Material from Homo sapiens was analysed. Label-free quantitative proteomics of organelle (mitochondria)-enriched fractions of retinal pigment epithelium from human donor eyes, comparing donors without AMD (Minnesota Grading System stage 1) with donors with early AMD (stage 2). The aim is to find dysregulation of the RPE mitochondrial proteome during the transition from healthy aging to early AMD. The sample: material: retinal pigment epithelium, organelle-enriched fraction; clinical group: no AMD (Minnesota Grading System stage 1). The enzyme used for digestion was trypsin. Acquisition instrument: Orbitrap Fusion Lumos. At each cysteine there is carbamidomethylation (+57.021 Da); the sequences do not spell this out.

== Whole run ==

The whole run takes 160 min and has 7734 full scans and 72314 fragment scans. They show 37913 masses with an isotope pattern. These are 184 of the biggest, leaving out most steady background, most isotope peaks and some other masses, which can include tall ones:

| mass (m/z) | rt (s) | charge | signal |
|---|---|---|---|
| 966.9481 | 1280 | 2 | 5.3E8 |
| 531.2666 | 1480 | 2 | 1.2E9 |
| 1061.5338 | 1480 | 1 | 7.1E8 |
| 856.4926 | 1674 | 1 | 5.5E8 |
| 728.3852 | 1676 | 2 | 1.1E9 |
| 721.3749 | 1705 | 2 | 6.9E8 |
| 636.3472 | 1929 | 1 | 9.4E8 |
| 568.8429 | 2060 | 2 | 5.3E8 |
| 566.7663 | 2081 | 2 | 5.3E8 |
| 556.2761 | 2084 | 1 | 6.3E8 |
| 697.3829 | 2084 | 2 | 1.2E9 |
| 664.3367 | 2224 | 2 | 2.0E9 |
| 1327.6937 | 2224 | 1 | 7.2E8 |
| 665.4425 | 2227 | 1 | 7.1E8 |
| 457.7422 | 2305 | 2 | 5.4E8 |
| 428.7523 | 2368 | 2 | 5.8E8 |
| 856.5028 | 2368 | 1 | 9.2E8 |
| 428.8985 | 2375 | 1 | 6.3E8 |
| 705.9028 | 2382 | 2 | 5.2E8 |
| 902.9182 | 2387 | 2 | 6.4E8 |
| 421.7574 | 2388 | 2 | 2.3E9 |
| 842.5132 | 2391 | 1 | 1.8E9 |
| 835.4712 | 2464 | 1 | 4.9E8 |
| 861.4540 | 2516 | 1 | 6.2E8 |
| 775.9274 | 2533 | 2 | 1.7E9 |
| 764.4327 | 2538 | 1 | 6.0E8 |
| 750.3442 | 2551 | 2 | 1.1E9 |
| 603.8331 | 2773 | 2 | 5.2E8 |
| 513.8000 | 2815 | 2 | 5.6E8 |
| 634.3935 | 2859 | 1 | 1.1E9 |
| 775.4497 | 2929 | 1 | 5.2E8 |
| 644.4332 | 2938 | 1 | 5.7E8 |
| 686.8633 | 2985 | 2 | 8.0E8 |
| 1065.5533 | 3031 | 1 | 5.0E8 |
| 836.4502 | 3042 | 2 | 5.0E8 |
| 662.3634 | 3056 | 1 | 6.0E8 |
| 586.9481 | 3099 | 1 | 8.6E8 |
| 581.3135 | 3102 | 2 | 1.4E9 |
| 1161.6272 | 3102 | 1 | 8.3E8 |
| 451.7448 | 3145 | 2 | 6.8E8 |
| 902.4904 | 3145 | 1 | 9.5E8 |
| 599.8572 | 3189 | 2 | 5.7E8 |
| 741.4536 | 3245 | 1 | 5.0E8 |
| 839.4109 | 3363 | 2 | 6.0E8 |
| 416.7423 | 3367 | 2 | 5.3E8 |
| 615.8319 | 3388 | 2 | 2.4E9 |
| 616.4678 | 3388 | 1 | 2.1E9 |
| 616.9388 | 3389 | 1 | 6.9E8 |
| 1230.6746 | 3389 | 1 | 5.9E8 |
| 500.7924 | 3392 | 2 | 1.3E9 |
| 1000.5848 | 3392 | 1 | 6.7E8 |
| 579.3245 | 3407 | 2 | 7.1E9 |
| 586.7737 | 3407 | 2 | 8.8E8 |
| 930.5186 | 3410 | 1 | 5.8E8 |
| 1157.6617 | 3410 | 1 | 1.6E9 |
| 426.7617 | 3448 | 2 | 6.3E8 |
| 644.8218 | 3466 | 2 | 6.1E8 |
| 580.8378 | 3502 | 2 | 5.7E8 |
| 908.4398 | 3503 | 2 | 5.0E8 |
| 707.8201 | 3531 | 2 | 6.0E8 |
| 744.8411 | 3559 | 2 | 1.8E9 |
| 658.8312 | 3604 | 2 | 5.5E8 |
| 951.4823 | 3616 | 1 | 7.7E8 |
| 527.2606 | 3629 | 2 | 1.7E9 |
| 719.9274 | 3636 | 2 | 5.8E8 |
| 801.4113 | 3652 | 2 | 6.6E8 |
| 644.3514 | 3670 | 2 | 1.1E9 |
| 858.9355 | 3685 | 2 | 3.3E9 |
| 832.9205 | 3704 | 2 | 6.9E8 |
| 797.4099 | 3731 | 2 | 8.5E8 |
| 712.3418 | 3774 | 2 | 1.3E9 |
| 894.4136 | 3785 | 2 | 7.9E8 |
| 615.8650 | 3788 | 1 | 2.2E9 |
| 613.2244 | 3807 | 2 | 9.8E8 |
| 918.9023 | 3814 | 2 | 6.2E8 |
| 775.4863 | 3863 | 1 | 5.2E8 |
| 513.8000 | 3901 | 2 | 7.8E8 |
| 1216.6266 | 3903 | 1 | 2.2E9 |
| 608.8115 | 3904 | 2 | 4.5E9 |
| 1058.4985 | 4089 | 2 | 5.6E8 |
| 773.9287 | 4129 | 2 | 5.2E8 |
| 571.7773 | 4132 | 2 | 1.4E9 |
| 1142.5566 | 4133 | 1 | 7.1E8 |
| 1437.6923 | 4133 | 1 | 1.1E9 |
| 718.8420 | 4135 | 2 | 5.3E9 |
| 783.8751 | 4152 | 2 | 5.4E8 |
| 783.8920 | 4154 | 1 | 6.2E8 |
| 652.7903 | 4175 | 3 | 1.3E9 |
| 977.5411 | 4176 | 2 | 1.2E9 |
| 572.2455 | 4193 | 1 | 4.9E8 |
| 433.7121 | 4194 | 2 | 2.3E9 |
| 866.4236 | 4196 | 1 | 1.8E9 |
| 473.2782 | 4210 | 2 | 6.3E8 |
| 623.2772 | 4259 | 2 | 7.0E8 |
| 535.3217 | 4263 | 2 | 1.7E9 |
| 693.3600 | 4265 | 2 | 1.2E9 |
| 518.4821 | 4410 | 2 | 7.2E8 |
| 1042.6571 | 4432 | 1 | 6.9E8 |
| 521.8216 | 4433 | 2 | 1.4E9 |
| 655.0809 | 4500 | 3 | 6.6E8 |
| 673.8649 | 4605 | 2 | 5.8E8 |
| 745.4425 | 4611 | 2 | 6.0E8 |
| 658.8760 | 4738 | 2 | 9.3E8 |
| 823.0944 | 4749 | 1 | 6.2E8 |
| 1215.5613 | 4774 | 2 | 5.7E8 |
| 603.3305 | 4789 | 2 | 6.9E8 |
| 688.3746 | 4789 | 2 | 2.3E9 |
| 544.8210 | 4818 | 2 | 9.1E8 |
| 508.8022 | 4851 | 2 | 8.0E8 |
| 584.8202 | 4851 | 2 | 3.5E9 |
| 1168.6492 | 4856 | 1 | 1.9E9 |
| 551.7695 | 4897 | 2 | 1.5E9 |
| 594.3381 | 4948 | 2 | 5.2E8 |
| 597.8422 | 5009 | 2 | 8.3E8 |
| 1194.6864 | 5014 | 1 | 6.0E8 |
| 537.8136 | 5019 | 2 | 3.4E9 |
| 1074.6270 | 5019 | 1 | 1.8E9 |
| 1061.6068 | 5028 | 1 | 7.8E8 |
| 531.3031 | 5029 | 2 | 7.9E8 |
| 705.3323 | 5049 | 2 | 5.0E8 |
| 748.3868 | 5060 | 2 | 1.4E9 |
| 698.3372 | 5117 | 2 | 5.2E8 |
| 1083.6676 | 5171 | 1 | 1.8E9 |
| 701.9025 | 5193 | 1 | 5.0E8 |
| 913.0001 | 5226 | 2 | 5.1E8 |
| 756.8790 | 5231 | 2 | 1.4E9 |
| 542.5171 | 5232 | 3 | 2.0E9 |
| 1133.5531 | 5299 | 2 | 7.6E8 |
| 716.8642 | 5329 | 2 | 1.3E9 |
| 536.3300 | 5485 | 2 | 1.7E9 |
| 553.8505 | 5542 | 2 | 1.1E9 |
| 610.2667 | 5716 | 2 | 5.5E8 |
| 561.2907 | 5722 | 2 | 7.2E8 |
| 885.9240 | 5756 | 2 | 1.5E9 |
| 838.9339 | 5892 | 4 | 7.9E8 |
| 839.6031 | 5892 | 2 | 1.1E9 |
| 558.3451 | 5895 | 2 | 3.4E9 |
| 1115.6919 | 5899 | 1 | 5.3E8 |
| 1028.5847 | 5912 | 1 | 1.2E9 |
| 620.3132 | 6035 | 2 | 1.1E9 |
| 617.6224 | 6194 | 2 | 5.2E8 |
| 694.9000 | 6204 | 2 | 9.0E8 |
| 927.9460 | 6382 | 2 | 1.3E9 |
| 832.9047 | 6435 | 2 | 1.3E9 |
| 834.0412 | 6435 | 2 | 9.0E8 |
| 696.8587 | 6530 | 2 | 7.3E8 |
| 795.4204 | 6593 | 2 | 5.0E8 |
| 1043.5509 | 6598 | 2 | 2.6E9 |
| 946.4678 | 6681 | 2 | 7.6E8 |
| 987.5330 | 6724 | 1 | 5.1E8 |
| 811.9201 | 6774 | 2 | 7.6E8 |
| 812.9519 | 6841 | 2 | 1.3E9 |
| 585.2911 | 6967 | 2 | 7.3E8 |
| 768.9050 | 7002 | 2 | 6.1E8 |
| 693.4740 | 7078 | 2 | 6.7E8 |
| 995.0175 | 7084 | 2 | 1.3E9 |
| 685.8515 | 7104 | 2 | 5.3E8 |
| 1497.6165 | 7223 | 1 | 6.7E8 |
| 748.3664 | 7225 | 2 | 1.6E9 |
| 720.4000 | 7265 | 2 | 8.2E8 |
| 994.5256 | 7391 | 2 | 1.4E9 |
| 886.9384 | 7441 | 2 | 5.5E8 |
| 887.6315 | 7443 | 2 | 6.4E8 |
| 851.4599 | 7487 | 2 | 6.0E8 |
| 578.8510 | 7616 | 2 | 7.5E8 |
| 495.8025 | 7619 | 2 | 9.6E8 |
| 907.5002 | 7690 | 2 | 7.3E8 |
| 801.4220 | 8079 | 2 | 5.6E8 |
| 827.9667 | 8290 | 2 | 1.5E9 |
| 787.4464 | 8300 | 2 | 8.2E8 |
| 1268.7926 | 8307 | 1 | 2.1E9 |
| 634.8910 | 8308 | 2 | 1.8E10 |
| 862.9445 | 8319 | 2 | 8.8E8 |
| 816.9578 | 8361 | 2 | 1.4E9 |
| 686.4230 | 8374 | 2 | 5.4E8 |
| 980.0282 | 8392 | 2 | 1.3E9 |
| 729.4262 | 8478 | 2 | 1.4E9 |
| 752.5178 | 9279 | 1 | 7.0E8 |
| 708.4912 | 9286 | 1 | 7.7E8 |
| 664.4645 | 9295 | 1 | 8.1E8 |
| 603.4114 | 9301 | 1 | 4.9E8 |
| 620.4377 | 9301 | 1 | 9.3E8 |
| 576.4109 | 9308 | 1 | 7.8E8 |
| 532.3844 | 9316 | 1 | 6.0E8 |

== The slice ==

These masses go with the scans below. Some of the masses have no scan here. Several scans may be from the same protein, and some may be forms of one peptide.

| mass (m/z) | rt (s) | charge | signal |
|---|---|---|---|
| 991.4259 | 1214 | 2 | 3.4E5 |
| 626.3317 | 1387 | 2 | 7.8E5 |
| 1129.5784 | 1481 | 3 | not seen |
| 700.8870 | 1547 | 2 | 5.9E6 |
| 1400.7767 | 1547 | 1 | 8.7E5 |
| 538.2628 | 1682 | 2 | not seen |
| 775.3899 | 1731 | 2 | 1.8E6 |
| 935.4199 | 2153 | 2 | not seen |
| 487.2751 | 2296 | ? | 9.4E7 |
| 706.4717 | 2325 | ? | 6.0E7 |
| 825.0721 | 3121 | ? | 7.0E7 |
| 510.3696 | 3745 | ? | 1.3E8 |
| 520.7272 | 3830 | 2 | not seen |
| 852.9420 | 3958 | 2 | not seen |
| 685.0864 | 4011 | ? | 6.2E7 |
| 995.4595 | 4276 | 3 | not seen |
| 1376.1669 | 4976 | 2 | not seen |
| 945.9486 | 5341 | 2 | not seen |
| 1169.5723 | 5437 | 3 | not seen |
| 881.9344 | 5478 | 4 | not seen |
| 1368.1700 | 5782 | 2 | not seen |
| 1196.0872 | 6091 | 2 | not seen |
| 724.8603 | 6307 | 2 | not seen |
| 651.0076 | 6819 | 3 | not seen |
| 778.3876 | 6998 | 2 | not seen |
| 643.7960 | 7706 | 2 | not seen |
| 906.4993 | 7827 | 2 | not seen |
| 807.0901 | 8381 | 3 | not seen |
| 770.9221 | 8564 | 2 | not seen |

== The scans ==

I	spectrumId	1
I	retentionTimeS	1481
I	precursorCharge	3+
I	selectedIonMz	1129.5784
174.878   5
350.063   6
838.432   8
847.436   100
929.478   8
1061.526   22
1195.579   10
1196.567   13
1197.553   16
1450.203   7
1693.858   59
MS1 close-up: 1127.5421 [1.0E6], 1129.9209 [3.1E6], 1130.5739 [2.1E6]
Assigned peaks:
| m/z | ion |
|---|---|
| 1693.858 | b15+ |
| 847.436 | b15++ |
| 838.432 | b15-H2O++ |
ID: ALVM(+15.99)YSNLDLKTQEAYEMAVRGLIRPM(+15.99)NK (unlikely); alternatively ALVM(+15.99)YSNLDLKTQEAYEM(+15.99)AVRGLIRPMNK (unlikely); alternatively ALVMYSNLDLKTQEAYEM(+15.99)AVRGLIRPM(+15.99)NK (unlikely)
Too few site-determining ions to place the modification firmly.

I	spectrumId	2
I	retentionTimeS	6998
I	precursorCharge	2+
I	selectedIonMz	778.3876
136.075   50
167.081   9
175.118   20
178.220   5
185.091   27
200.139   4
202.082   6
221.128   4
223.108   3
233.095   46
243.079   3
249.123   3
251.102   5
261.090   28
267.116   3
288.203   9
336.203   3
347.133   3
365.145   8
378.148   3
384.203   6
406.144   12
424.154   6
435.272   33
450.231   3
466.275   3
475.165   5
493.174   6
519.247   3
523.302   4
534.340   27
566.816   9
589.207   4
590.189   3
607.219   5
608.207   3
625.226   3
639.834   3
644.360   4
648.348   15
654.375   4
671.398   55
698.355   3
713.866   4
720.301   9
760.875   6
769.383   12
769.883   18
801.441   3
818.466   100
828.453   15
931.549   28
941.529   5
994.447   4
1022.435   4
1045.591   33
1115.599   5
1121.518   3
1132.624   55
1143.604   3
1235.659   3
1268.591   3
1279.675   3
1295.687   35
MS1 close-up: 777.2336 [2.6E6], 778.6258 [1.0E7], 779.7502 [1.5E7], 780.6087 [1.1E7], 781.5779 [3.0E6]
Assigned peaks:
| m/z | ion |
|---|---|
| 175.118 | y1+ |
| 288.203 | y2+ |
| 435.272 | y3+ |
| 534.340 | y4+ |
| 671.398 | y5+ |
| 818.466 | y6+ |
| 931.549 | y7+ |
| 466.275 | y7++ |
| 1045.591 | y8+ |
| 523.302 | y8++ |
| 1132.624 | y9+ |
| 566.816 | y9++ |
| 1295.687 | y10+ |
| 648.348 | y10++ |
| 713.866 | y11++ |
| 261.090 | b2+ |
| 424.154 | b3+ |
| 625.226 | b5+ |
| 1022.435 | b8+ |
| 654.375 | y5-NH3+ |
| 801.441 | y6-NH3+ |
| 1115.599 | y9-NH3+ |
| 639.834 | y10-NH3++ |
| 243.079 | b2-H2O+ |
| 406.144 | b3-H2O+ |
| 493.174 | b4-H2O+ |
| 607.219 | b5-H2O+ |
| 608.207 | b5-NH3+ |
| 720.301 | b6-H2O+ |
| 233.095 | a2+ |
| 994.447 | a8+ |
| 769.383 | parent-H2O++ |
| 769.883 | parent-NH3++ |
| 202.082 | internal SN |
| 223.108 | internal YS-CO |
| 251.102 | internal YS |
| 347.133 | internal YSN-H2O |
| 365.145 | internal YSN |
| 384.203 | internal FHV |
| 136.075 | immonium Y |
ID: EMYSNIFHVFIR (confident)

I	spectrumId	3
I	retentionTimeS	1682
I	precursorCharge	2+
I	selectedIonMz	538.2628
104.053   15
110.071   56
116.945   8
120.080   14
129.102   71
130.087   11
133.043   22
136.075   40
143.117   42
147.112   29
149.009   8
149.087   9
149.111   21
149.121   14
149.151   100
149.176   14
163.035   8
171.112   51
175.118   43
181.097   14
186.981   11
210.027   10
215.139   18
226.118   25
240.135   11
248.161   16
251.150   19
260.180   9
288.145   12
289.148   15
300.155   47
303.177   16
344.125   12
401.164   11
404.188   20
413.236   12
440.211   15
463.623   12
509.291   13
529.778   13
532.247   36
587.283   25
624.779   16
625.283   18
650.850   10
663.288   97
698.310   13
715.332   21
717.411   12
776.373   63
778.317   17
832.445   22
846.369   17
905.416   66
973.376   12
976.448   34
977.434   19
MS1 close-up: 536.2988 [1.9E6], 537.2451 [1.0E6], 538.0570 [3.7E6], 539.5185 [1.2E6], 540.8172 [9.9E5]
Assigned peaks:
| m/z | ion |
|---|---|
| 175.118 | y1+ |
| 404.188 | y3+ |
| 532.247 | y4+ |
| 663.288 | y5+ |
| 776.373 | y6+ |
| 905.416 | y7+ |
| 976.448 | y8+ |
| 171.112 | b2+ |
| 300.155 | b3+ |
| 413.236 | b4+ |
| 143.117 | a2+ |
| 104.053 | immonium M |
ID: VAEIMQNDR (confident)

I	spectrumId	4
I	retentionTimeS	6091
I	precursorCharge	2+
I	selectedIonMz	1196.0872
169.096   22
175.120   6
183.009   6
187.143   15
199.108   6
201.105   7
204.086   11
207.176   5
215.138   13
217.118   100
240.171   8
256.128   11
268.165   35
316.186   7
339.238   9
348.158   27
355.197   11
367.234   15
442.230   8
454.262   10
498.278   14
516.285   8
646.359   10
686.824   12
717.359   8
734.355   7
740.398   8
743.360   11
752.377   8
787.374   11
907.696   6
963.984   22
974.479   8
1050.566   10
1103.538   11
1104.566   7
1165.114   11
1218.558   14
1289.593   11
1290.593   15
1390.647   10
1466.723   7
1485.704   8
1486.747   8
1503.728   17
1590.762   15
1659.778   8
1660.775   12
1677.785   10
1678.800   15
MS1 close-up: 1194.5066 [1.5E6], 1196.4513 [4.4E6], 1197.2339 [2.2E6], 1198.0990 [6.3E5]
Assigned peaks:
| m/z | ion |
|---|---|
| 217.118 | y2+ |
| 348.158 | y3+ |
| 215.138 | b2+ |
| 316.186 | b3+ |
| 717.359 | b6+ |
| 974.479 | b8+ |
| 1103.538 | b9+ |
| 1218.558 | b10+ |
| 1289.593 | b11+ |
| 1390.647 | b12+ |
| 1503.728 | b13+ |
| 752.377 | b13++ |
| 1590.762 | b14+ |
| 1677.785 | b15+ |
| 199.108 | y2-H2O+ |
| 686.824 | b12-H2O++ |
| 1485.704 | b13-H2O+ |
| 743.360 | b13-H2O++ |
| 787.374 | b14-NH3++ |
| 1659.778 | b15-H2O+ |
| 1660.775 | b15-NH3+ |
| 963.984 | b18-H2O++ |
| 187.143 | a2+ |
| 169.096 | internal PA |
| 256.128 | internal SPA |
| 268.165 | internal PAV |
| 355.197 | internal SPAV |
| 367.234 | internal PAVV |
| 1290.593 | b11+ M+1 |
| 1678.800 | b15+ M+1 |
ID: TITSQWKEEDATLSSPAVVMPT (confident)

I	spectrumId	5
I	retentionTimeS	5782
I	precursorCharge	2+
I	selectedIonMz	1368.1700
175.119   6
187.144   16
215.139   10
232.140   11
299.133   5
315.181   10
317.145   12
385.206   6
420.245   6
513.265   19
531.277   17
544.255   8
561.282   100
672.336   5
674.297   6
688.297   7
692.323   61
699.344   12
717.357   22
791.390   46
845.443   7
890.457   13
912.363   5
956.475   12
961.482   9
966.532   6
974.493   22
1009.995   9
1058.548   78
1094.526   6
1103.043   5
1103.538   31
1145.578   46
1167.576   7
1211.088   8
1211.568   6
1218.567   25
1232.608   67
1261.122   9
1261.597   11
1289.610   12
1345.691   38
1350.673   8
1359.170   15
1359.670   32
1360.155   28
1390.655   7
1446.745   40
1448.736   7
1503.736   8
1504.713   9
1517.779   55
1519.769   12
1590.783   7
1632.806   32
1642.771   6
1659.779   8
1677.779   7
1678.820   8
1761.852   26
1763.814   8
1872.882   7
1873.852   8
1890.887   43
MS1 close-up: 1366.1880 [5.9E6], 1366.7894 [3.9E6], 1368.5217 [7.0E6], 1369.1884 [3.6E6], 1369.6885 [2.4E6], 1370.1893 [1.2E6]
Relative to scan 4, the neutral mass is about 344.17 Da heavier. Recurring here: that scan's b6+, b8+, b9+, b10+, b11+, b12+, b13+ and b15+. Shifted by that mass: that scan's y2+ to 561.282 (y5+ here), y3+ to 692.323 (y6+ here).
Assigned peaks:
| m/z | ion |
|---|---|
| 175.119 | y1+ |
| 232.140 | y2+ |
| 561.282 | y5+ |
| 692.323 | y6+ |
| 791.390 | y7+ |
| 890.457 | y8+ |
| 1058.548 | y10+ |
| 1145.578 | y11+ |
| 1232.608 | y12+ |
| 1345.691 | y13+ |
| 1446.745 | y14+ |
| 1517.779 | y15+ |
| 1632.806 | y16+ |
| 1761.852 | y17+ |
| 1890.887 | y18+ |
| 1009.995 | y19++ |
| 1103.043 | y20++ |
| 215.139 | b2+ |
| 531.277 | b5+ |
| 717.357 | b6+ |
| 845.443 | b7+ |
| 974.493 | b8+ |
| 1103.538 | b9+ |
| 1218.567 | b10+ |
| 1289.610 | b11+ |
| 1390.655 | b12+ |
| 1503.736 | b13+ |
| 1677.779 | b15+ |
| 544.255 | y5-NH3+ |
| 1872.882 | y18-H2O+ |
| 1873.852 | y18-NH3+ |
| 1094.526 | y20-NH3++ |
| 385.206 | b4-H2O+ |
| 513.265 | b5-H2O+ |
| 699.344 | b6-H2O+ |
| 956.475 | b8-H2O+ |
| 1659.779 | b15-H2O+ |
| 187.144 | a2+ |
| 1261.597 | a11+ |
| 1359.170 | parent-H2O++ |
| 1359.670 | parent-NH3++ |
| 299.133 | internal TSQ-H2O |
| 315.181 | internal WK |
| 317.145 | internal TSQ |
ID: TITSQWKEEDATLSSPAVVMPTMGR (confident)

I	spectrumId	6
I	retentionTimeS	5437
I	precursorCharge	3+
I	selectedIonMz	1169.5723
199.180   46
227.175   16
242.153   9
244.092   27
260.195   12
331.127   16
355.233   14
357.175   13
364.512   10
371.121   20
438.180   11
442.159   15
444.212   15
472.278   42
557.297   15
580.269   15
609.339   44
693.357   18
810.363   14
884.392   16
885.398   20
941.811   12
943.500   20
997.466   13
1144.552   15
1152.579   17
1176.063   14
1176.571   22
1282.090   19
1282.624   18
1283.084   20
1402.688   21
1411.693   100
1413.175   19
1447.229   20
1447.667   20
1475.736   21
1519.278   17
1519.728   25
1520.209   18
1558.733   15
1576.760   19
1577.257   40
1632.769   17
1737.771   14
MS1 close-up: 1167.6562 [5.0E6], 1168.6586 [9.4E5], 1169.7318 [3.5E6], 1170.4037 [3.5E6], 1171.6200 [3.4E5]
Assigned peaks:
| m/z | ion |
|---|---|
| 260.195 | y2+ |
| 472.278 | y4+ |
| 609.339 | y5+ |
| 884.392 | y7+ |
| 997.466 | y8+ |
| 1144.552 | y9+ |
| 1411.693 | y25++ |
| 1447.229 | y26++ |
| 1475.736 | y27++ |
| 1576.760 | y29++ |
| 227.175 | b2+ |
| 355.233 | b3+ |
| 557.297 | b5+ |
| 1402.688 | y25-H2O++ |
| 199.180 | a2+ |
| 242.153 | internal LQ |
| 244.092 | internal QD |
| 331.127 | internal QDS |
| 357.175 | internal LQD |
| 444.212 | internal LQDS |
| 1577.257 | y29++ M+1 |
ID: LLQDSGAPD(-18.01)GTLNIIHGQHEAVNFICDHPDIK (unlikely); alternatively LLQDSGAPDGTLNIIHGQHE(-18.01)AVNFICDHPDIK (unlikely); alternatively LLQDSGAPDGT(-18.01)LNIIHGQHEAVNFICDHPDIK (unlikely)
Too few site-determining ions to place the modification firmly.

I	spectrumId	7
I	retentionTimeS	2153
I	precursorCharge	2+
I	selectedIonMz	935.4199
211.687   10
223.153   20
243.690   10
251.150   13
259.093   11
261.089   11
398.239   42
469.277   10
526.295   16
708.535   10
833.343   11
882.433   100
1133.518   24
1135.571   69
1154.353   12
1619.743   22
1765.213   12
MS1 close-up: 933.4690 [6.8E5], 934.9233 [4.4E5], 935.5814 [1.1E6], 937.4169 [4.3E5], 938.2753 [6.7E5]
Assigned peaks: none
ID: unknown

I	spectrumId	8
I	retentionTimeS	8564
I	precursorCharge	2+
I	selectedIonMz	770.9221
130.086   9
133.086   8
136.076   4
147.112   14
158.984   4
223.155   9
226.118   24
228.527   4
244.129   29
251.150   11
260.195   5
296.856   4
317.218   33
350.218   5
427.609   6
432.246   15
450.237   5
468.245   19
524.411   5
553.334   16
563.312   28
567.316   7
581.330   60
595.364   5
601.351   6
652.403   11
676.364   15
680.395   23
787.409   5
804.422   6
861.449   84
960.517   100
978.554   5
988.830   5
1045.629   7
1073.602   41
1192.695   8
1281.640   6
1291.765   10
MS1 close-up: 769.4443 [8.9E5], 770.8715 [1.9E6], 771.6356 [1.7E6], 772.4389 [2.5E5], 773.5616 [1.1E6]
Assigned peaks:
| m/z | ion |
|---|---|
| 147.112 | y1+ |
| 260.195 | y2+ |
| 317.218 | y3+ |
| 432.246 | y4+ |
| 676.364 | y6+ |
| 804.422 | y7+ |
| 861.449 | y8+ |
| 960.517 | y9+ |
| 1073.602 | y10+ |
| 601.351 | y11++ |
| 468.245 | b4+ |
| 581.330 | b5+ |
| 680.395 | b6+ |
| 978.554 | b9+ |
| 1281.640 | b12+ |
| 130.086 | y1-NH3+ |
| 787.409 | y7-NH3+ |
| 450.237 | b4-H2O+ |
| 563.312 | b5-H2O+ |
| 553.334 | a5+ |
| 652.403 | a6+ |
| 244.129 | internal DK |
ID: (-18.01)-EIDKIVGQLMDGLK (likely)

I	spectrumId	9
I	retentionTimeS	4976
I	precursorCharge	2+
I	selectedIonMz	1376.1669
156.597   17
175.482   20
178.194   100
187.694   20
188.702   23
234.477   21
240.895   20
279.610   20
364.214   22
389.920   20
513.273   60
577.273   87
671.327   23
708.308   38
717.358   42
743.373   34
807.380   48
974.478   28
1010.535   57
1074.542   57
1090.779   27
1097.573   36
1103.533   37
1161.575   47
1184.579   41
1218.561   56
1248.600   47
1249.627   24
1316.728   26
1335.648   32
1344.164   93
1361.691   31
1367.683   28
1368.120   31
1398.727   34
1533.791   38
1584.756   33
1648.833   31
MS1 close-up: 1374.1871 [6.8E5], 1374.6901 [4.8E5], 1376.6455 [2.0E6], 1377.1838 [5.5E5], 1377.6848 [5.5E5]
Against scan 5, this peptide measures about 15.99 Da heavier. Recurring here: scan 5's b6+, b8+, b9+ and b10+. Moved by the same mass: that scan's y5+ to 577.273, y6+ to 708.308, y7+ to 807.380, y10+ to 1074.542, y11+ to 1161.575.
Assigned peaks:
| m/z | ion |
|---|---|
| 577.273 | y5+ |
| 708.308 | y6+ |
| 807.380 | y7+ |
| 1074.542 | y10+ |
| 1161.575 | y11+ |
| 1248.600 | y12+ |
| 1361.691 | y13+ |
| 1533.791 | y15+ |
| 1648.833 | y16+ |
| 717.358 | b6+ |
| 974.478 | b8+ |
| 1103.533 | b9+ |
| 1218.561 | b10+ |
| 1097.573 | y11-CH4SO+ |
| 513.273 | b5-H2O+ |
| 743.373 | b13-H2O++ |
| 1344.164 | parent-CH4SO++ |
ID: TITSQWKEEDATLSSPAVVMPTM(+15.99)GR (probable)

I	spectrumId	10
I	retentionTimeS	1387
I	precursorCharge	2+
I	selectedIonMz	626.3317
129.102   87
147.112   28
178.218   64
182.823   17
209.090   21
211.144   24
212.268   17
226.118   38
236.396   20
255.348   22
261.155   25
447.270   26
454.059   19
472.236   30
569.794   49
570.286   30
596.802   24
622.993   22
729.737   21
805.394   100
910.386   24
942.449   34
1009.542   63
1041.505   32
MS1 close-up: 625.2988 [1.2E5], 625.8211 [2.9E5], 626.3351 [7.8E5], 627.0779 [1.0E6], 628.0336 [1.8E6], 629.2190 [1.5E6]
Assigned peaks:
| m/z | ion |
|---|---|
| 147.112 | y1+ |
| 261.155 | y2+ |
| 805.394 | y7+ |
| 942.449 | y8+ |
| 569.794 | y10++ |
| 211.144 | b2+ |
| 447.270 | b4+ |
| 129.102 | y1-H2O+ |
ID: IPVHPND(-18.01)HVNK (probable)

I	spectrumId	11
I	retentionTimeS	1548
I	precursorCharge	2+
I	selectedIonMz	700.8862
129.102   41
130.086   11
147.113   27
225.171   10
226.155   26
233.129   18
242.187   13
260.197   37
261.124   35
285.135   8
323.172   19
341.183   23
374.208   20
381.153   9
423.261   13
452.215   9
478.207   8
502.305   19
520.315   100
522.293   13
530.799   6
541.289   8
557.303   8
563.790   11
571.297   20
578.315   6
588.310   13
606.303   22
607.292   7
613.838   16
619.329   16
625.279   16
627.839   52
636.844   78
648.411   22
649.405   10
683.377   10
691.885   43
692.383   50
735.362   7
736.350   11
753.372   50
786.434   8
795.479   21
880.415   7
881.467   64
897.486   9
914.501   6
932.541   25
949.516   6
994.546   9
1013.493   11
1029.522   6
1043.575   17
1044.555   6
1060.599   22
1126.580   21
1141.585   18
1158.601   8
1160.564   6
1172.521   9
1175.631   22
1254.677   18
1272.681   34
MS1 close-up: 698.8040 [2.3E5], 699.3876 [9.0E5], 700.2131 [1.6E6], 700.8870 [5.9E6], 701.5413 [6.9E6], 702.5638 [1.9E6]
Assigned peaks:
| m/z | ion |
|---|---|
| 147.113 | y1+ |
| 260.197 | y2+ |
| 423.261 | y3+ |
| 520.315 | y4+ |
| 648.411 | y5+ |
| 795.479 | y6+ |
| 932.541 | y7+ |
| 1060.599 | y8+ |
| 530.799 | y8++ |
| 1175.631 | y9+ |
| 1272.681 | y10+ |
| 636.844 | y10++ |
| 226.155 | b2+ |
| 341.183 | b3+ |
| 606.303 | b5+ |
| 753.372 | b6+ |
| 881.467 | b7+ |
| 1141.585 | b9+ |
| 571.297 | b9++ |
| 1254.677 | b10+ |
| 627.839 | b10++ |
| 129.102 | y1-H2O+ |
| 130.086 | y1-NH3+ |
| 242.187 | y2-H2O+ |
| 502.305 | y4-H2O+ |
| 1043.575 | y8-NH3+ |
| 522.293 | y8-NH3++ |
| 1158.601 | y9-NH3+ |
| 323.172 | b3-H2O+ |
| 452.215 | b4-NH3+ |
| 735.362 | b6-H2O+ |
| 736.350 | b6-NH3+ |
| 619.329 | b10-NH3++ |
| 691.885 | parent-H2O++ |
| 692.383 | parent-NH3++ |
| 233.129 | internal PY-CO |
| 261.124 | internal PY |
| 285.135 | internal HF |
| 374.208 | internal PYL |
| 381.153 | internal DQH |
| 478.207 | internal PDQH |
| 541.289 | internal QHFK |
| 625.279 | internal PDQHF |
ID: KPDQHFKPYLK (confident)

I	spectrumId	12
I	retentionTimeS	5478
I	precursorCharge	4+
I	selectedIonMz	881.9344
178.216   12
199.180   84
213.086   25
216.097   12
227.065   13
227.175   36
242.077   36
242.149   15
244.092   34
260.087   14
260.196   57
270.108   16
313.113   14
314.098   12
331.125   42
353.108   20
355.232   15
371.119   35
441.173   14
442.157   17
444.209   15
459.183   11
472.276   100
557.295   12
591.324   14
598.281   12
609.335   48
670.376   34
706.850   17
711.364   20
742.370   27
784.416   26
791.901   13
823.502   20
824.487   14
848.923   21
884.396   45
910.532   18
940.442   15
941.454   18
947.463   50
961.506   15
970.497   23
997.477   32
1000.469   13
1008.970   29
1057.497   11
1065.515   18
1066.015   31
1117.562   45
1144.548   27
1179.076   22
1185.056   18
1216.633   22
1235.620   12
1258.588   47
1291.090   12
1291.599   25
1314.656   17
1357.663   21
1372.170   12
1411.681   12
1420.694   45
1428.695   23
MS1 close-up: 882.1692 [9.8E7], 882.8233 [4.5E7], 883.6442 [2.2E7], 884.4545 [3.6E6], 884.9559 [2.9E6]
Assigned peaks:
| m/z | ion |
|---|---|
| 260.196 | y2+ |
| 472.276 | y4+ |
| 609.335 | y5+ |
| 884.396 | y7+ |
| 997.477 | y8+ |
| 1144.548 | y9+ |
| 1258.588 | y10+ |
| 1357.663 | y11+ |
| 1428.695 | y12+ |
| 940.442 | y16++ |
| 1008.970 | y17++ |
| 1065.515 | y18++ |
| 1179.076 | y20++ |
| 1235.620 | y21++ |
| 1314.656 | y23++ |
| 1372.170 | y24++ |
| 1420.694 | y25++ |
| 947.463 | y25+++ |
| 1057.497 | y29+++ |
| 227.175 | b2+ |
| 355.232 | b3+ |
| 557.295 | b5+ |
| 591.324 | y5-H2O+ |
| 1411.681 | y12-NH3+ |
| 1000.469 | y17-NH3++ |
| 199.180 | a2+ |
| 213.086 | internal PD |
| 216.097 | internal SGA |
| 242.077 | internal DSG-H2O |
| 242.149 | internal LQ |
| 244.092 | internal QD |
| 260.087 | internal DSG |
| 270.108 | internal PDG |
| 313.113 | internal QDS-H2O |
| 331.125 | internal QDS |
| 444.209 | internal LQDS |
| 598.281 | internal PDGTLN |
| 1066.015 | y18++ M+1 |
ID: LLQDSGAPDGTLNIIHGQHEAVNFICDHPDIK (confident)

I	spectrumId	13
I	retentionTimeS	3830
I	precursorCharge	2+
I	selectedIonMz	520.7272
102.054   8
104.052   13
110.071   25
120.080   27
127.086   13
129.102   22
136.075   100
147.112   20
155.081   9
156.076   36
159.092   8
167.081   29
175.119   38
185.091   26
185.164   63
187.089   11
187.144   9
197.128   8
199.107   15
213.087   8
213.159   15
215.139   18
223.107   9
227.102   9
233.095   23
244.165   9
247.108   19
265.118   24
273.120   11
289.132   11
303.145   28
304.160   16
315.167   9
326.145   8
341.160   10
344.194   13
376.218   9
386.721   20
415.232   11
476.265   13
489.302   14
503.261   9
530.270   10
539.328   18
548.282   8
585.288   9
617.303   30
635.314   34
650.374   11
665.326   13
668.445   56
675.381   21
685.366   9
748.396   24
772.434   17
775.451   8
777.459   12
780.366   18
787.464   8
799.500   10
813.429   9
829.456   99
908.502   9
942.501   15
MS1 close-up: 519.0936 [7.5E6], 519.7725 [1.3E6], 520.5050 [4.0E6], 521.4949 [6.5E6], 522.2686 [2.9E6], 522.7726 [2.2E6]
Against scan 2, this peptide measures about 515.32 Da lighter. Shifted by that mass: that scan's y5+ to 156.076 (y1+ here), y6+ to 303.145 (y2+ here), y8+ to 530.270 (y4+ here), y9+ to 617.303 (y5+ here), y10+ to 780.366 (y6+ here).
Assigned peaks:
| m/z | ion |
|---|---|
| 156.076 | y1+ |
| 303.145 | y2+ |
| 530.270 | y4+ |
| 617.303 | y5+ |
| 780.366 | y6+ |
| 102.054 | a1+ |
| 233.095 | a2+ |
| 315.167 | internal SNI |
| 104.052 | immonium M |
| 110.071 | immonium H |
| 120.080 | immonium F |
| 136.075 | immonium Y |
ID: EMYSNIFH (probable)

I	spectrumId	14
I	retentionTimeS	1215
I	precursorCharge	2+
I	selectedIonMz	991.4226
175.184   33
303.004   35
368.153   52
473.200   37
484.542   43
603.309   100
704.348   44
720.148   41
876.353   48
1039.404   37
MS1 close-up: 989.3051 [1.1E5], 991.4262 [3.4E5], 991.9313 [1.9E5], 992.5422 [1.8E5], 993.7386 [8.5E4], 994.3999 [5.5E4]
Assigned peaks:
| m/z | ion |
|---|---|
| 603.309 | y6+ |
| 704.348 | y7+ |
| 368.153 | b3+ |
ID: TEHMSSSSENTSTPSSNAK (possible)

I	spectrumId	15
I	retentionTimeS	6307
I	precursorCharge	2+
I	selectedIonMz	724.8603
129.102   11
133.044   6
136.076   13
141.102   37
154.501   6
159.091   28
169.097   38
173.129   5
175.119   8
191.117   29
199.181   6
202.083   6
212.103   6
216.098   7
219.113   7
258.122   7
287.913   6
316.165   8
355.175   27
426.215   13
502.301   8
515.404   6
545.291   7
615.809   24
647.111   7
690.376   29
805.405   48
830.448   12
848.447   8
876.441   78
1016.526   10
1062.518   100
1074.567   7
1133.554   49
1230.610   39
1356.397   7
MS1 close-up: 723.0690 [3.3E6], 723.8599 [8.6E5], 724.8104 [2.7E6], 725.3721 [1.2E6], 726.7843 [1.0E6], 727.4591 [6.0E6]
Assigned peaks:
| m/z | ion |
|---|---|
| 175.119 | y1+ |
| 502.301 | y4+ |
| 690.376 | y6+ |
| 805.405 | y7+ |
| 876.441 | y8+ |
| 1062.518 | y9+ |
| 1133.554 | y10+ |
| 1230.610 | y11+ |
| 615.809 | y11++ |
| 219.113 | b2+ |
| 316.165 | b3+ |
| 191.117 | a2+ |
| 141.102 | internal PA-CO |
| 169.097 | internal PA |
| 258.122 | internal AW |
| 355.175 | internal PAW |
| 426.215 | internal PAWA |
| 159.091 | immonium W |
ID: AFPAWADTSVLS(+27.99)R (likely); alternatively AFPAWADTS(+27.99)VLSR (unlikely); alternatively AFPAWADT(+27.99)SVLSR (unlikely)
Too few site-determining ions to place the modification firmly.

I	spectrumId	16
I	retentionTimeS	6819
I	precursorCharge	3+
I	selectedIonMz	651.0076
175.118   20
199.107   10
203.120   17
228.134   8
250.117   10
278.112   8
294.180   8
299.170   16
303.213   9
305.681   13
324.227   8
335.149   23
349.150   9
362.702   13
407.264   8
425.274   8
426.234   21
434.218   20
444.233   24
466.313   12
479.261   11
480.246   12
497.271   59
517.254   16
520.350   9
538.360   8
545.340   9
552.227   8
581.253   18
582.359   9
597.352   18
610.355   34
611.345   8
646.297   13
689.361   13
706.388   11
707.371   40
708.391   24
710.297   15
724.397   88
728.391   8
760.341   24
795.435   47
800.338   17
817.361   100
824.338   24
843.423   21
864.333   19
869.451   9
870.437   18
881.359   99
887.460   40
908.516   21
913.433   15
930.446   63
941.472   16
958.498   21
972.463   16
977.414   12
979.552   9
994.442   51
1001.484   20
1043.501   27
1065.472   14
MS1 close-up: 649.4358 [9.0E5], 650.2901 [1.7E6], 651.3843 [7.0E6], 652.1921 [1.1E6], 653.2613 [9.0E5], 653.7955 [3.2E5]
Assigned peaks:
| m/z | ion |
|---|---|
| 175.118 | y1+ |
| 303.213 | y2+ |
| 545.340 | y4+ |
| 795.435 | y6+ |
| 908.516 | y7+ |
| 979.552 | y8+ |
| 466.313 | b4+ |
| 597.352 | b5+ |
| 728.391 | b6+ |
| 843.423 | b7+ |
| 972.463 | b8+ |
| 1043.501 | b9+ |
ID: RLPVMMDEALSYLEKR (confident)

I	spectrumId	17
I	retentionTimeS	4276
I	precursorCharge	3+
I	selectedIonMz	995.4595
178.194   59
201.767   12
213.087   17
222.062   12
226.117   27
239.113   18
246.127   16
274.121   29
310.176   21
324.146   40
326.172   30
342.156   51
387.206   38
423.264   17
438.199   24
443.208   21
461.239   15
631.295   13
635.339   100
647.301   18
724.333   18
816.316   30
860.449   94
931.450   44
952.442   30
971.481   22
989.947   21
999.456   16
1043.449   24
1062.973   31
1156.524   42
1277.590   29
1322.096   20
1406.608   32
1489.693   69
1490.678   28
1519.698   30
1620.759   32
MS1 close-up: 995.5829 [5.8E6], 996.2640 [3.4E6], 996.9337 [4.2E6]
Assigned peaks:
| m/z | ion |
|---|---|
| 310.176 | y2+ |
| 423.264 | y3+ |
| 635.339 | y5+ |
| 860.449 | y7+ |
| 1277.590 | y10+ |
| 1406.608 | y11+ |
| 1519.698 | y12+ |
| 1620.759 | y13+ |
| 971.481 | y16++ |
| 1322.096 | y23++ |
| 342.156 | b3+ |
| 443.208 | b4+ |
| 816.316 | b7+ |
| 1043.449 | b10+ |
| 1156.524 | b11+ |
| 647.301 | b12++ |
| 1062.973 | b19++ |
| 324.146 | b3-H2O+ |
| 724.333 | b14-H2O++ |
| 989.947 | b18-H2O++ |
| 213.087 | internal PD |
| 226.117 | internal QP |
| 239.113 | internal HT |
| 326.172 | internal PDL |
| 438.199 | internal PQPD |
ID: GFHTEEDIGGLHATIECEQPQPDLYK (confident)

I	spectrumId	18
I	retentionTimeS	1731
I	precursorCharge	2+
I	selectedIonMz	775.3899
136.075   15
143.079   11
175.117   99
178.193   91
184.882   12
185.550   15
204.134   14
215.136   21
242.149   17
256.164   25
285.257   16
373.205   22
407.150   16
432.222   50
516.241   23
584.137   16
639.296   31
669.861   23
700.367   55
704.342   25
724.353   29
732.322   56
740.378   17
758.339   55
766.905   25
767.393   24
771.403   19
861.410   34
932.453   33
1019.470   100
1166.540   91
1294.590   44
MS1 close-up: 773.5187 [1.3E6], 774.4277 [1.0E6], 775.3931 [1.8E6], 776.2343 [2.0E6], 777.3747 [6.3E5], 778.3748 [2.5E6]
Assigned peaks:
| m/z | ion |
|---|---|
| 175.117 | y1+ |
| 724.353 | y5+ |
| 861.410 | y6+ |
| 932.453 | y7+ |
| 1019.470 | y8+ |
| 1166.540 | y9+ |
| 1294.590 | y10+ |
| 704.342 | y11++ |
| 143.079 | b2+ |
| 256.164 | b3+ |
| 639.296 | y10-NH3++ |
| 136.075 | immonium Y |
ID: AAIQFSAHEEYKR (confident)

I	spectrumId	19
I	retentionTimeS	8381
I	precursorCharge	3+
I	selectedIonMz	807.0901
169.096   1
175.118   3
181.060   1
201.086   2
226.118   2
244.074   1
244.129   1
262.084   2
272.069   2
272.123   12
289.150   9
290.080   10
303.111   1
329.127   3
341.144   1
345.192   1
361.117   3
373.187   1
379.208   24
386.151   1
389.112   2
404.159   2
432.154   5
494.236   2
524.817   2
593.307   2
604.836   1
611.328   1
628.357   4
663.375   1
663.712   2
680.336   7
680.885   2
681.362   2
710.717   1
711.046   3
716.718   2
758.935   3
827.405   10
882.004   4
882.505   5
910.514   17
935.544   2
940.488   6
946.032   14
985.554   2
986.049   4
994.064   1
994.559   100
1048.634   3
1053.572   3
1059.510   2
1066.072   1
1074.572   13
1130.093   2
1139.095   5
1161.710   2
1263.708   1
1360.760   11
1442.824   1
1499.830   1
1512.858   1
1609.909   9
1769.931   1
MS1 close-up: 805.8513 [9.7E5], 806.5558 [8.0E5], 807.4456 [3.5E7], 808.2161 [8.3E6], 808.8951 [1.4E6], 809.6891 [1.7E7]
Assigned peaks:
| m/z | ion |
|---|---|
| 175.118 | y1+ |
| 379.208 | y3+ |
| 494.236 | y4+ |
| 593.307 | y5+ |
| 680.336 | y6+ |
| 827.405 | y7+ |
| 940.488 | y8+ |
| 1053.572 | y9+ |
| 1263.708 | y11+ |
| 1360.760 | y12+ |
| 680.885 | y12++ |
| 758.935 | y13++ |
| 882.004 | y15++ |
| 910.514 | y16++ |
| 946.032 | y17++ |
| 994.559 | y18++ |
| 1074.572 | y19++ |
| 716.718 | y19+++ |
| 1139.095 | y20++ |
| 272.123 | b3+ |
| 432.154 | b4+ |
| 1059.510 | b10+ |
| 1499.830 | y13-NH3+ |
| 985.554 | y18-H2O++ |
| 986.049 | y18-NH3++ |
| 1130.093 | y20-H2O++ |
| 244.129 | a3+ |
| 404.159 | a4+ |
| 169.096 | internal PA |
| 201.086 | internal AE |
| 226.118 | internal PAG |
| 262.084 | internal EC-CO |
| 272.069 | internal EC-H2O |
| 290.080 | internal EC |
| 329.127 | internal CPA |
| 361.117 | internal AEC |
| 373.187 | internal PAGF |
| 386.151 | internal CPAG |
| 628.357 | internal PAGFVR |
| 882.505 | y15++ M+1 |
ID: AAECPAGFVRPPLIIFSVDGFR (confident)

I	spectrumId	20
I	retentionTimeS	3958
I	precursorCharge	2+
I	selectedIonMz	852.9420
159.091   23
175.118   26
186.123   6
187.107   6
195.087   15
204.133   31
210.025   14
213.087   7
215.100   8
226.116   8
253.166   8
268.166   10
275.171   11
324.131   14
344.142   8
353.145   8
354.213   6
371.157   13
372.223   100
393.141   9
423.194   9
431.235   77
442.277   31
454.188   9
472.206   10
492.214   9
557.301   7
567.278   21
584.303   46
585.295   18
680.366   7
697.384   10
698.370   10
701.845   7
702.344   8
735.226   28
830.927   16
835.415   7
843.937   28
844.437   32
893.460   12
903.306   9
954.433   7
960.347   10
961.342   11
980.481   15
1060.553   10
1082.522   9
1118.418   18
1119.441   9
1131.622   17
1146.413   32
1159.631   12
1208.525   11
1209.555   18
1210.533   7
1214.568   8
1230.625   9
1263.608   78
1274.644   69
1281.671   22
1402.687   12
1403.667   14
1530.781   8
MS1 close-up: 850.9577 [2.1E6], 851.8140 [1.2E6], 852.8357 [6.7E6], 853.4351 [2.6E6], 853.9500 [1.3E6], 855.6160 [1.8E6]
Assigned peaks:
| m/z | ion |
|---|---|
| 175.118 | y1+ |
| 431.235 | y3+ |
| 893.460 | y7+ |
| 980.481 | y8+ |
| 1263.608 | y10+ |
| 442.277 | b4+ |
| 1060.553 | b9+ |
| 1159.631 | b10+ |
| 1274.644 | b11+ |
| 1402.687 | b12+ |
| 1530.781 | b13+ |
| 701.845 | y11-NH3++ |
| 268.166 | b3-H2O+ |
| 1131.622 | a10+ |
| 843.937 | parent-H2O++ |
| 844.437 | parent-NH3++ |
| 159.091 | immonium W |
| 702.344 | y11-NH3++ M+1 |
ID: ATIRPWSTFVDQQR (confident)

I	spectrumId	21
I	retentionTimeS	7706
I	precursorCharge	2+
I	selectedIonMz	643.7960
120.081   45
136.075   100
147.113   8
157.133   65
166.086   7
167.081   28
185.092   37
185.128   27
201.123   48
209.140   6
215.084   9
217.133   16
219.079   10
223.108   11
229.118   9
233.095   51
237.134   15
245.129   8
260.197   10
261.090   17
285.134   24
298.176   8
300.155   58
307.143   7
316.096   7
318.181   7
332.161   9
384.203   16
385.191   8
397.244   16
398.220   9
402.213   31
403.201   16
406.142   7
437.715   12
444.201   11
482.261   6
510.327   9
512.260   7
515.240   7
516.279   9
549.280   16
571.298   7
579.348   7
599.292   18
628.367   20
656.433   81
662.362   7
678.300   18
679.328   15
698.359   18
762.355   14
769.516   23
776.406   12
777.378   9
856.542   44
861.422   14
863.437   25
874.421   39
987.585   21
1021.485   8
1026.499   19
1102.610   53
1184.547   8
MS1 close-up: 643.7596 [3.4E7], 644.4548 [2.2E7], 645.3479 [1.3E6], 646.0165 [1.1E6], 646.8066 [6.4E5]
Against scan 13, this peptide measures about 246.14 Da heavier. Shifted by that mass: scan 13's y1+ to 402.213 (y3+ here), y2+ to 549.280 (y4+ here), y4+ to 776.406 (y6+ here), y5+ to 863.437 (y7+ here), y6+ to 1026.499 (y8+ here).
Assigned peaks:
| m/z | ion |
|---|---|
| 166.086 | y1+ |
| 402.213 | y3+ |
| 549.280 | y4+ |
| 662.362 | y5+ |
| 776.406 | y6+ |
| 863.437 | y7+ |
| 1026.499 | y8+ |
| 261.090 | b2+ |
| 384.203 | y3-H2O+ |
| 406.142 | b3-H2O+ |
| 233.095 | a2+ |
| 398.220 | internal IFH |
| 512.260 | internal NIFH |
| 120.081 | immonium F |
| 136.075 | immonium Y |
ID: EMYSNIFHVF (confident)

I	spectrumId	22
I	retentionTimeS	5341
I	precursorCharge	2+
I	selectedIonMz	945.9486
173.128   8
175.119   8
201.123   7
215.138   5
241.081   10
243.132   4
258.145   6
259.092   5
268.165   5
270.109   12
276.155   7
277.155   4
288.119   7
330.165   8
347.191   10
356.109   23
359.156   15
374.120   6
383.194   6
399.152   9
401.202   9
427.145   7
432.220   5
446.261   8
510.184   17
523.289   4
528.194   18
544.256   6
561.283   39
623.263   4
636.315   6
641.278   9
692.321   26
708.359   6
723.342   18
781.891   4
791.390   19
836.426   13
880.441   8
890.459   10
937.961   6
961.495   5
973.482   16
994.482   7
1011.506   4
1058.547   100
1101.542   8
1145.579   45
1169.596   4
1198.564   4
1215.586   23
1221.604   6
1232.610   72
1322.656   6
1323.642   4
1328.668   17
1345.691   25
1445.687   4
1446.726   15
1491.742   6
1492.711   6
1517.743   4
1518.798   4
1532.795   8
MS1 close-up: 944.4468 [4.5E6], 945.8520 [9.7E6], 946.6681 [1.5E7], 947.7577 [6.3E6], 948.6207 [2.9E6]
Relative to scan 5, this peptide measures about 844.44 Da lighter. Shared peaks include scan 5's y5+, y6+, y7+, y8+, y10+, y11+, y12+ and y13+. Shifted by that mass: scan 5's b9+ to 259.092 (b2+ here), b10+ to 374.120 (b3+ here).
Assigned peaks:
| m/z | ion |
|---|---|
| 175.119 | y1+ |
| 561.283 | y5+ |
| 692.321 | y6+ |
| 791.390 | y7+ |
| 890.459 | y8+ |
| 961.495 | y9+ |
| 1058.547 | y10+ |
| 1145.579 | y11+ |
| 1232.610 | y12+ |
| 1345.691 | y13+ |
| 259.092 | b2+ |
| 374.120 | b3+ |
| 544.256 | y5-NH3+ |
| 1215.586 | y12-NH3+ |
| 1328.668 | y13-NH3+ |
| 241.081 | b2-H2O+ |
| 356.109 | b3-H2O+ |
| 427.145 | b4-H2O+ |
| 528.194 | b5-H2O+ |
| 641.278 | b6-H2O+ |
| 173.128 | internal LS-CO |
| 201.123 | internal LS |
| 215.138 | internal TL |
| 268.165 | internal PAV |
| 270.109 | internal DAT-H2O |
| 288.119 | internal DAT |
| 401.202 | internal DATL |
ID: EEDATLSSPAVVMPTMGR (confident)
Probably co-isolated: KDDPLTNLNTAFDVAEK (2+), giving y2+ 276.155, y3+ 347.191, b3+ 359.156, y4+ 446.261, y6+ 708.359, y8+ 880.441, y9+ 994.482, b9+ 1011.506, y11+ 1221.604, y12+ 1322.656, b13+ 1445.687, y14+ 1532.795

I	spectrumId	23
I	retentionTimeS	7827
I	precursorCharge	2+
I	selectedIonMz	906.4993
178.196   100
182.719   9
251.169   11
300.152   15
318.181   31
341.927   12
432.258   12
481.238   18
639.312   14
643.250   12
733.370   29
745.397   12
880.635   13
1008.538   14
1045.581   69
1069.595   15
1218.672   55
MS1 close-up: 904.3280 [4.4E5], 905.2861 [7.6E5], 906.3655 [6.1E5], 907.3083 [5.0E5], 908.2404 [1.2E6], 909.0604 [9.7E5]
Assigned peaks:
| m/z | ion |
|---|---|
| 733.370 | y7+ |
| 1008.538 | y9+ |
| 1218.672 | y11+ |
| 318.181 | b3+ |
| 481.238 | b4+ |
ID: FGLYLPLFKPS(+27.99)VSTSK (unlikely); alternatively FGLYLPLFKPSVSTS(+27.99)K (unlikely); alternatively FGLYLPLFKPSVS(+27.99)TSK (unlikely)
Too few site-determining ions to place the modification firmly.

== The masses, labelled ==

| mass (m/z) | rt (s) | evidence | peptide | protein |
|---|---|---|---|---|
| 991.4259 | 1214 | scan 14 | TEHMSSSSENTSTPSSNAK (uncertain) | APC, if the peptide is right |
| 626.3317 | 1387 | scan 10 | IPVHPND(-18.01)HVNK | FH |
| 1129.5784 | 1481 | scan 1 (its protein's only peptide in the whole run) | ALVM(+15.99)YSNLDLKTQEAYEMAVRGLIRPM(+15.99)NK (only a guess) | TRUB2, if the peptide is right (rests on one peptide) |
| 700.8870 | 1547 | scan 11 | KPDQHFKPYLK | ENPP2 |
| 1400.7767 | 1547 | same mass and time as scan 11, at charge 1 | KPDQHFKPYLK | ENPP2 |
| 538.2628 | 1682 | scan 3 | VAEIMQNDR | PPM1L |
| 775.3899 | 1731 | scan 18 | AAIQFSAHEEYKR | SLC25A42 |
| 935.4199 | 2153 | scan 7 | unassigned | - |
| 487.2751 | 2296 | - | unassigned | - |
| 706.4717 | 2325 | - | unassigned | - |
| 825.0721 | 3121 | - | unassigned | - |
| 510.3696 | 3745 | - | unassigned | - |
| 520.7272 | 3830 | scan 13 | EMYSNIFH | SLC25A42 |
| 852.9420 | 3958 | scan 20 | ATIRPWSTFVDQQR | RABAC1 |
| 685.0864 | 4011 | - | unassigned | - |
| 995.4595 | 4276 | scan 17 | GFHTEEDIGGLHATIECEQPQPDLYK | ATP11A |
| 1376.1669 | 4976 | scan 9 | TITSQWKEEDATLSSPAVVMPTM(+15.99)GR | ALDH6A1 |
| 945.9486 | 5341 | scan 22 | EEDATLSSPAVVMPTMGR | ALDH6A1 |
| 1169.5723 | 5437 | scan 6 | LLQDSGAPD(-18.01)GTLNIIHGQHEAVNFICDHPDIK (only a guess) | ALDH6A1, if the peptide is right |
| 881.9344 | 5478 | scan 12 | LLQDSGAPDGTLNIIHGQHEAVNFICDHPDIK | ALDH6A1 |
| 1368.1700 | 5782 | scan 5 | TITSQWKEEDATLSSPAVVMPTMGR | ALDH6A1 |
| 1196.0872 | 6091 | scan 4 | TITSQWKEEDATLSSPAVVMPT | ALDH6A1 |
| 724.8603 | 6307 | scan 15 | AFPAWADTSVLS(+27.99)R (site uncertain) | ALDH6A1 |
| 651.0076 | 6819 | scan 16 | RLPVMMDEALSYLEKR | ALG5 |
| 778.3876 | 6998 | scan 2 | EMYSNIFHVFIR | SLC25A42 |
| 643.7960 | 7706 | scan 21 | EMYSNIFHVF | SLC25A42 |
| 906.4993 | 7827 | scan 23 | FGLYLPLFKPS(+27.99)VSTSK (only a guess) | SLC25A13, if the peptide is right |
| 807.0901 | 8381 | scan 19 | AAECPAGFVRPPLIIFSVDGFR | ENPP2 |
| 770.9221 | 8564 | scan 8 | (-18.01)-EIDKIVGQLMDGLK (uncertain) | ENPP2, if the peptide is right |

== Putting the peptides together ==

- Scans 2, 13, 18 and 21: 4 peptides of Mitochondrial coenzyme A transporter SLC25A42 (SLC25A42, Q86VD7). These scans cover residues 104-116 and 165-176 of its 318 residues.
- Scans 4, 5, 9, 12, 15 and 22: 5 peptides of Methylmalonate-semialdehyde/malonate-semialdehyde dehydrogenase [acylating], mitochondrial (ALDH6A1, Q02252). These scans cover residues 89-101, 224-255 and 511-535 of its 535 residues. Scan 6 may belong here too.
- Scans 11 and 19: 2 peptides of Autotaxin (ENPP2, Q13822). These scans cover residues 154-175 and 416-426 of its 863 residues. Scan 8 may belong here too.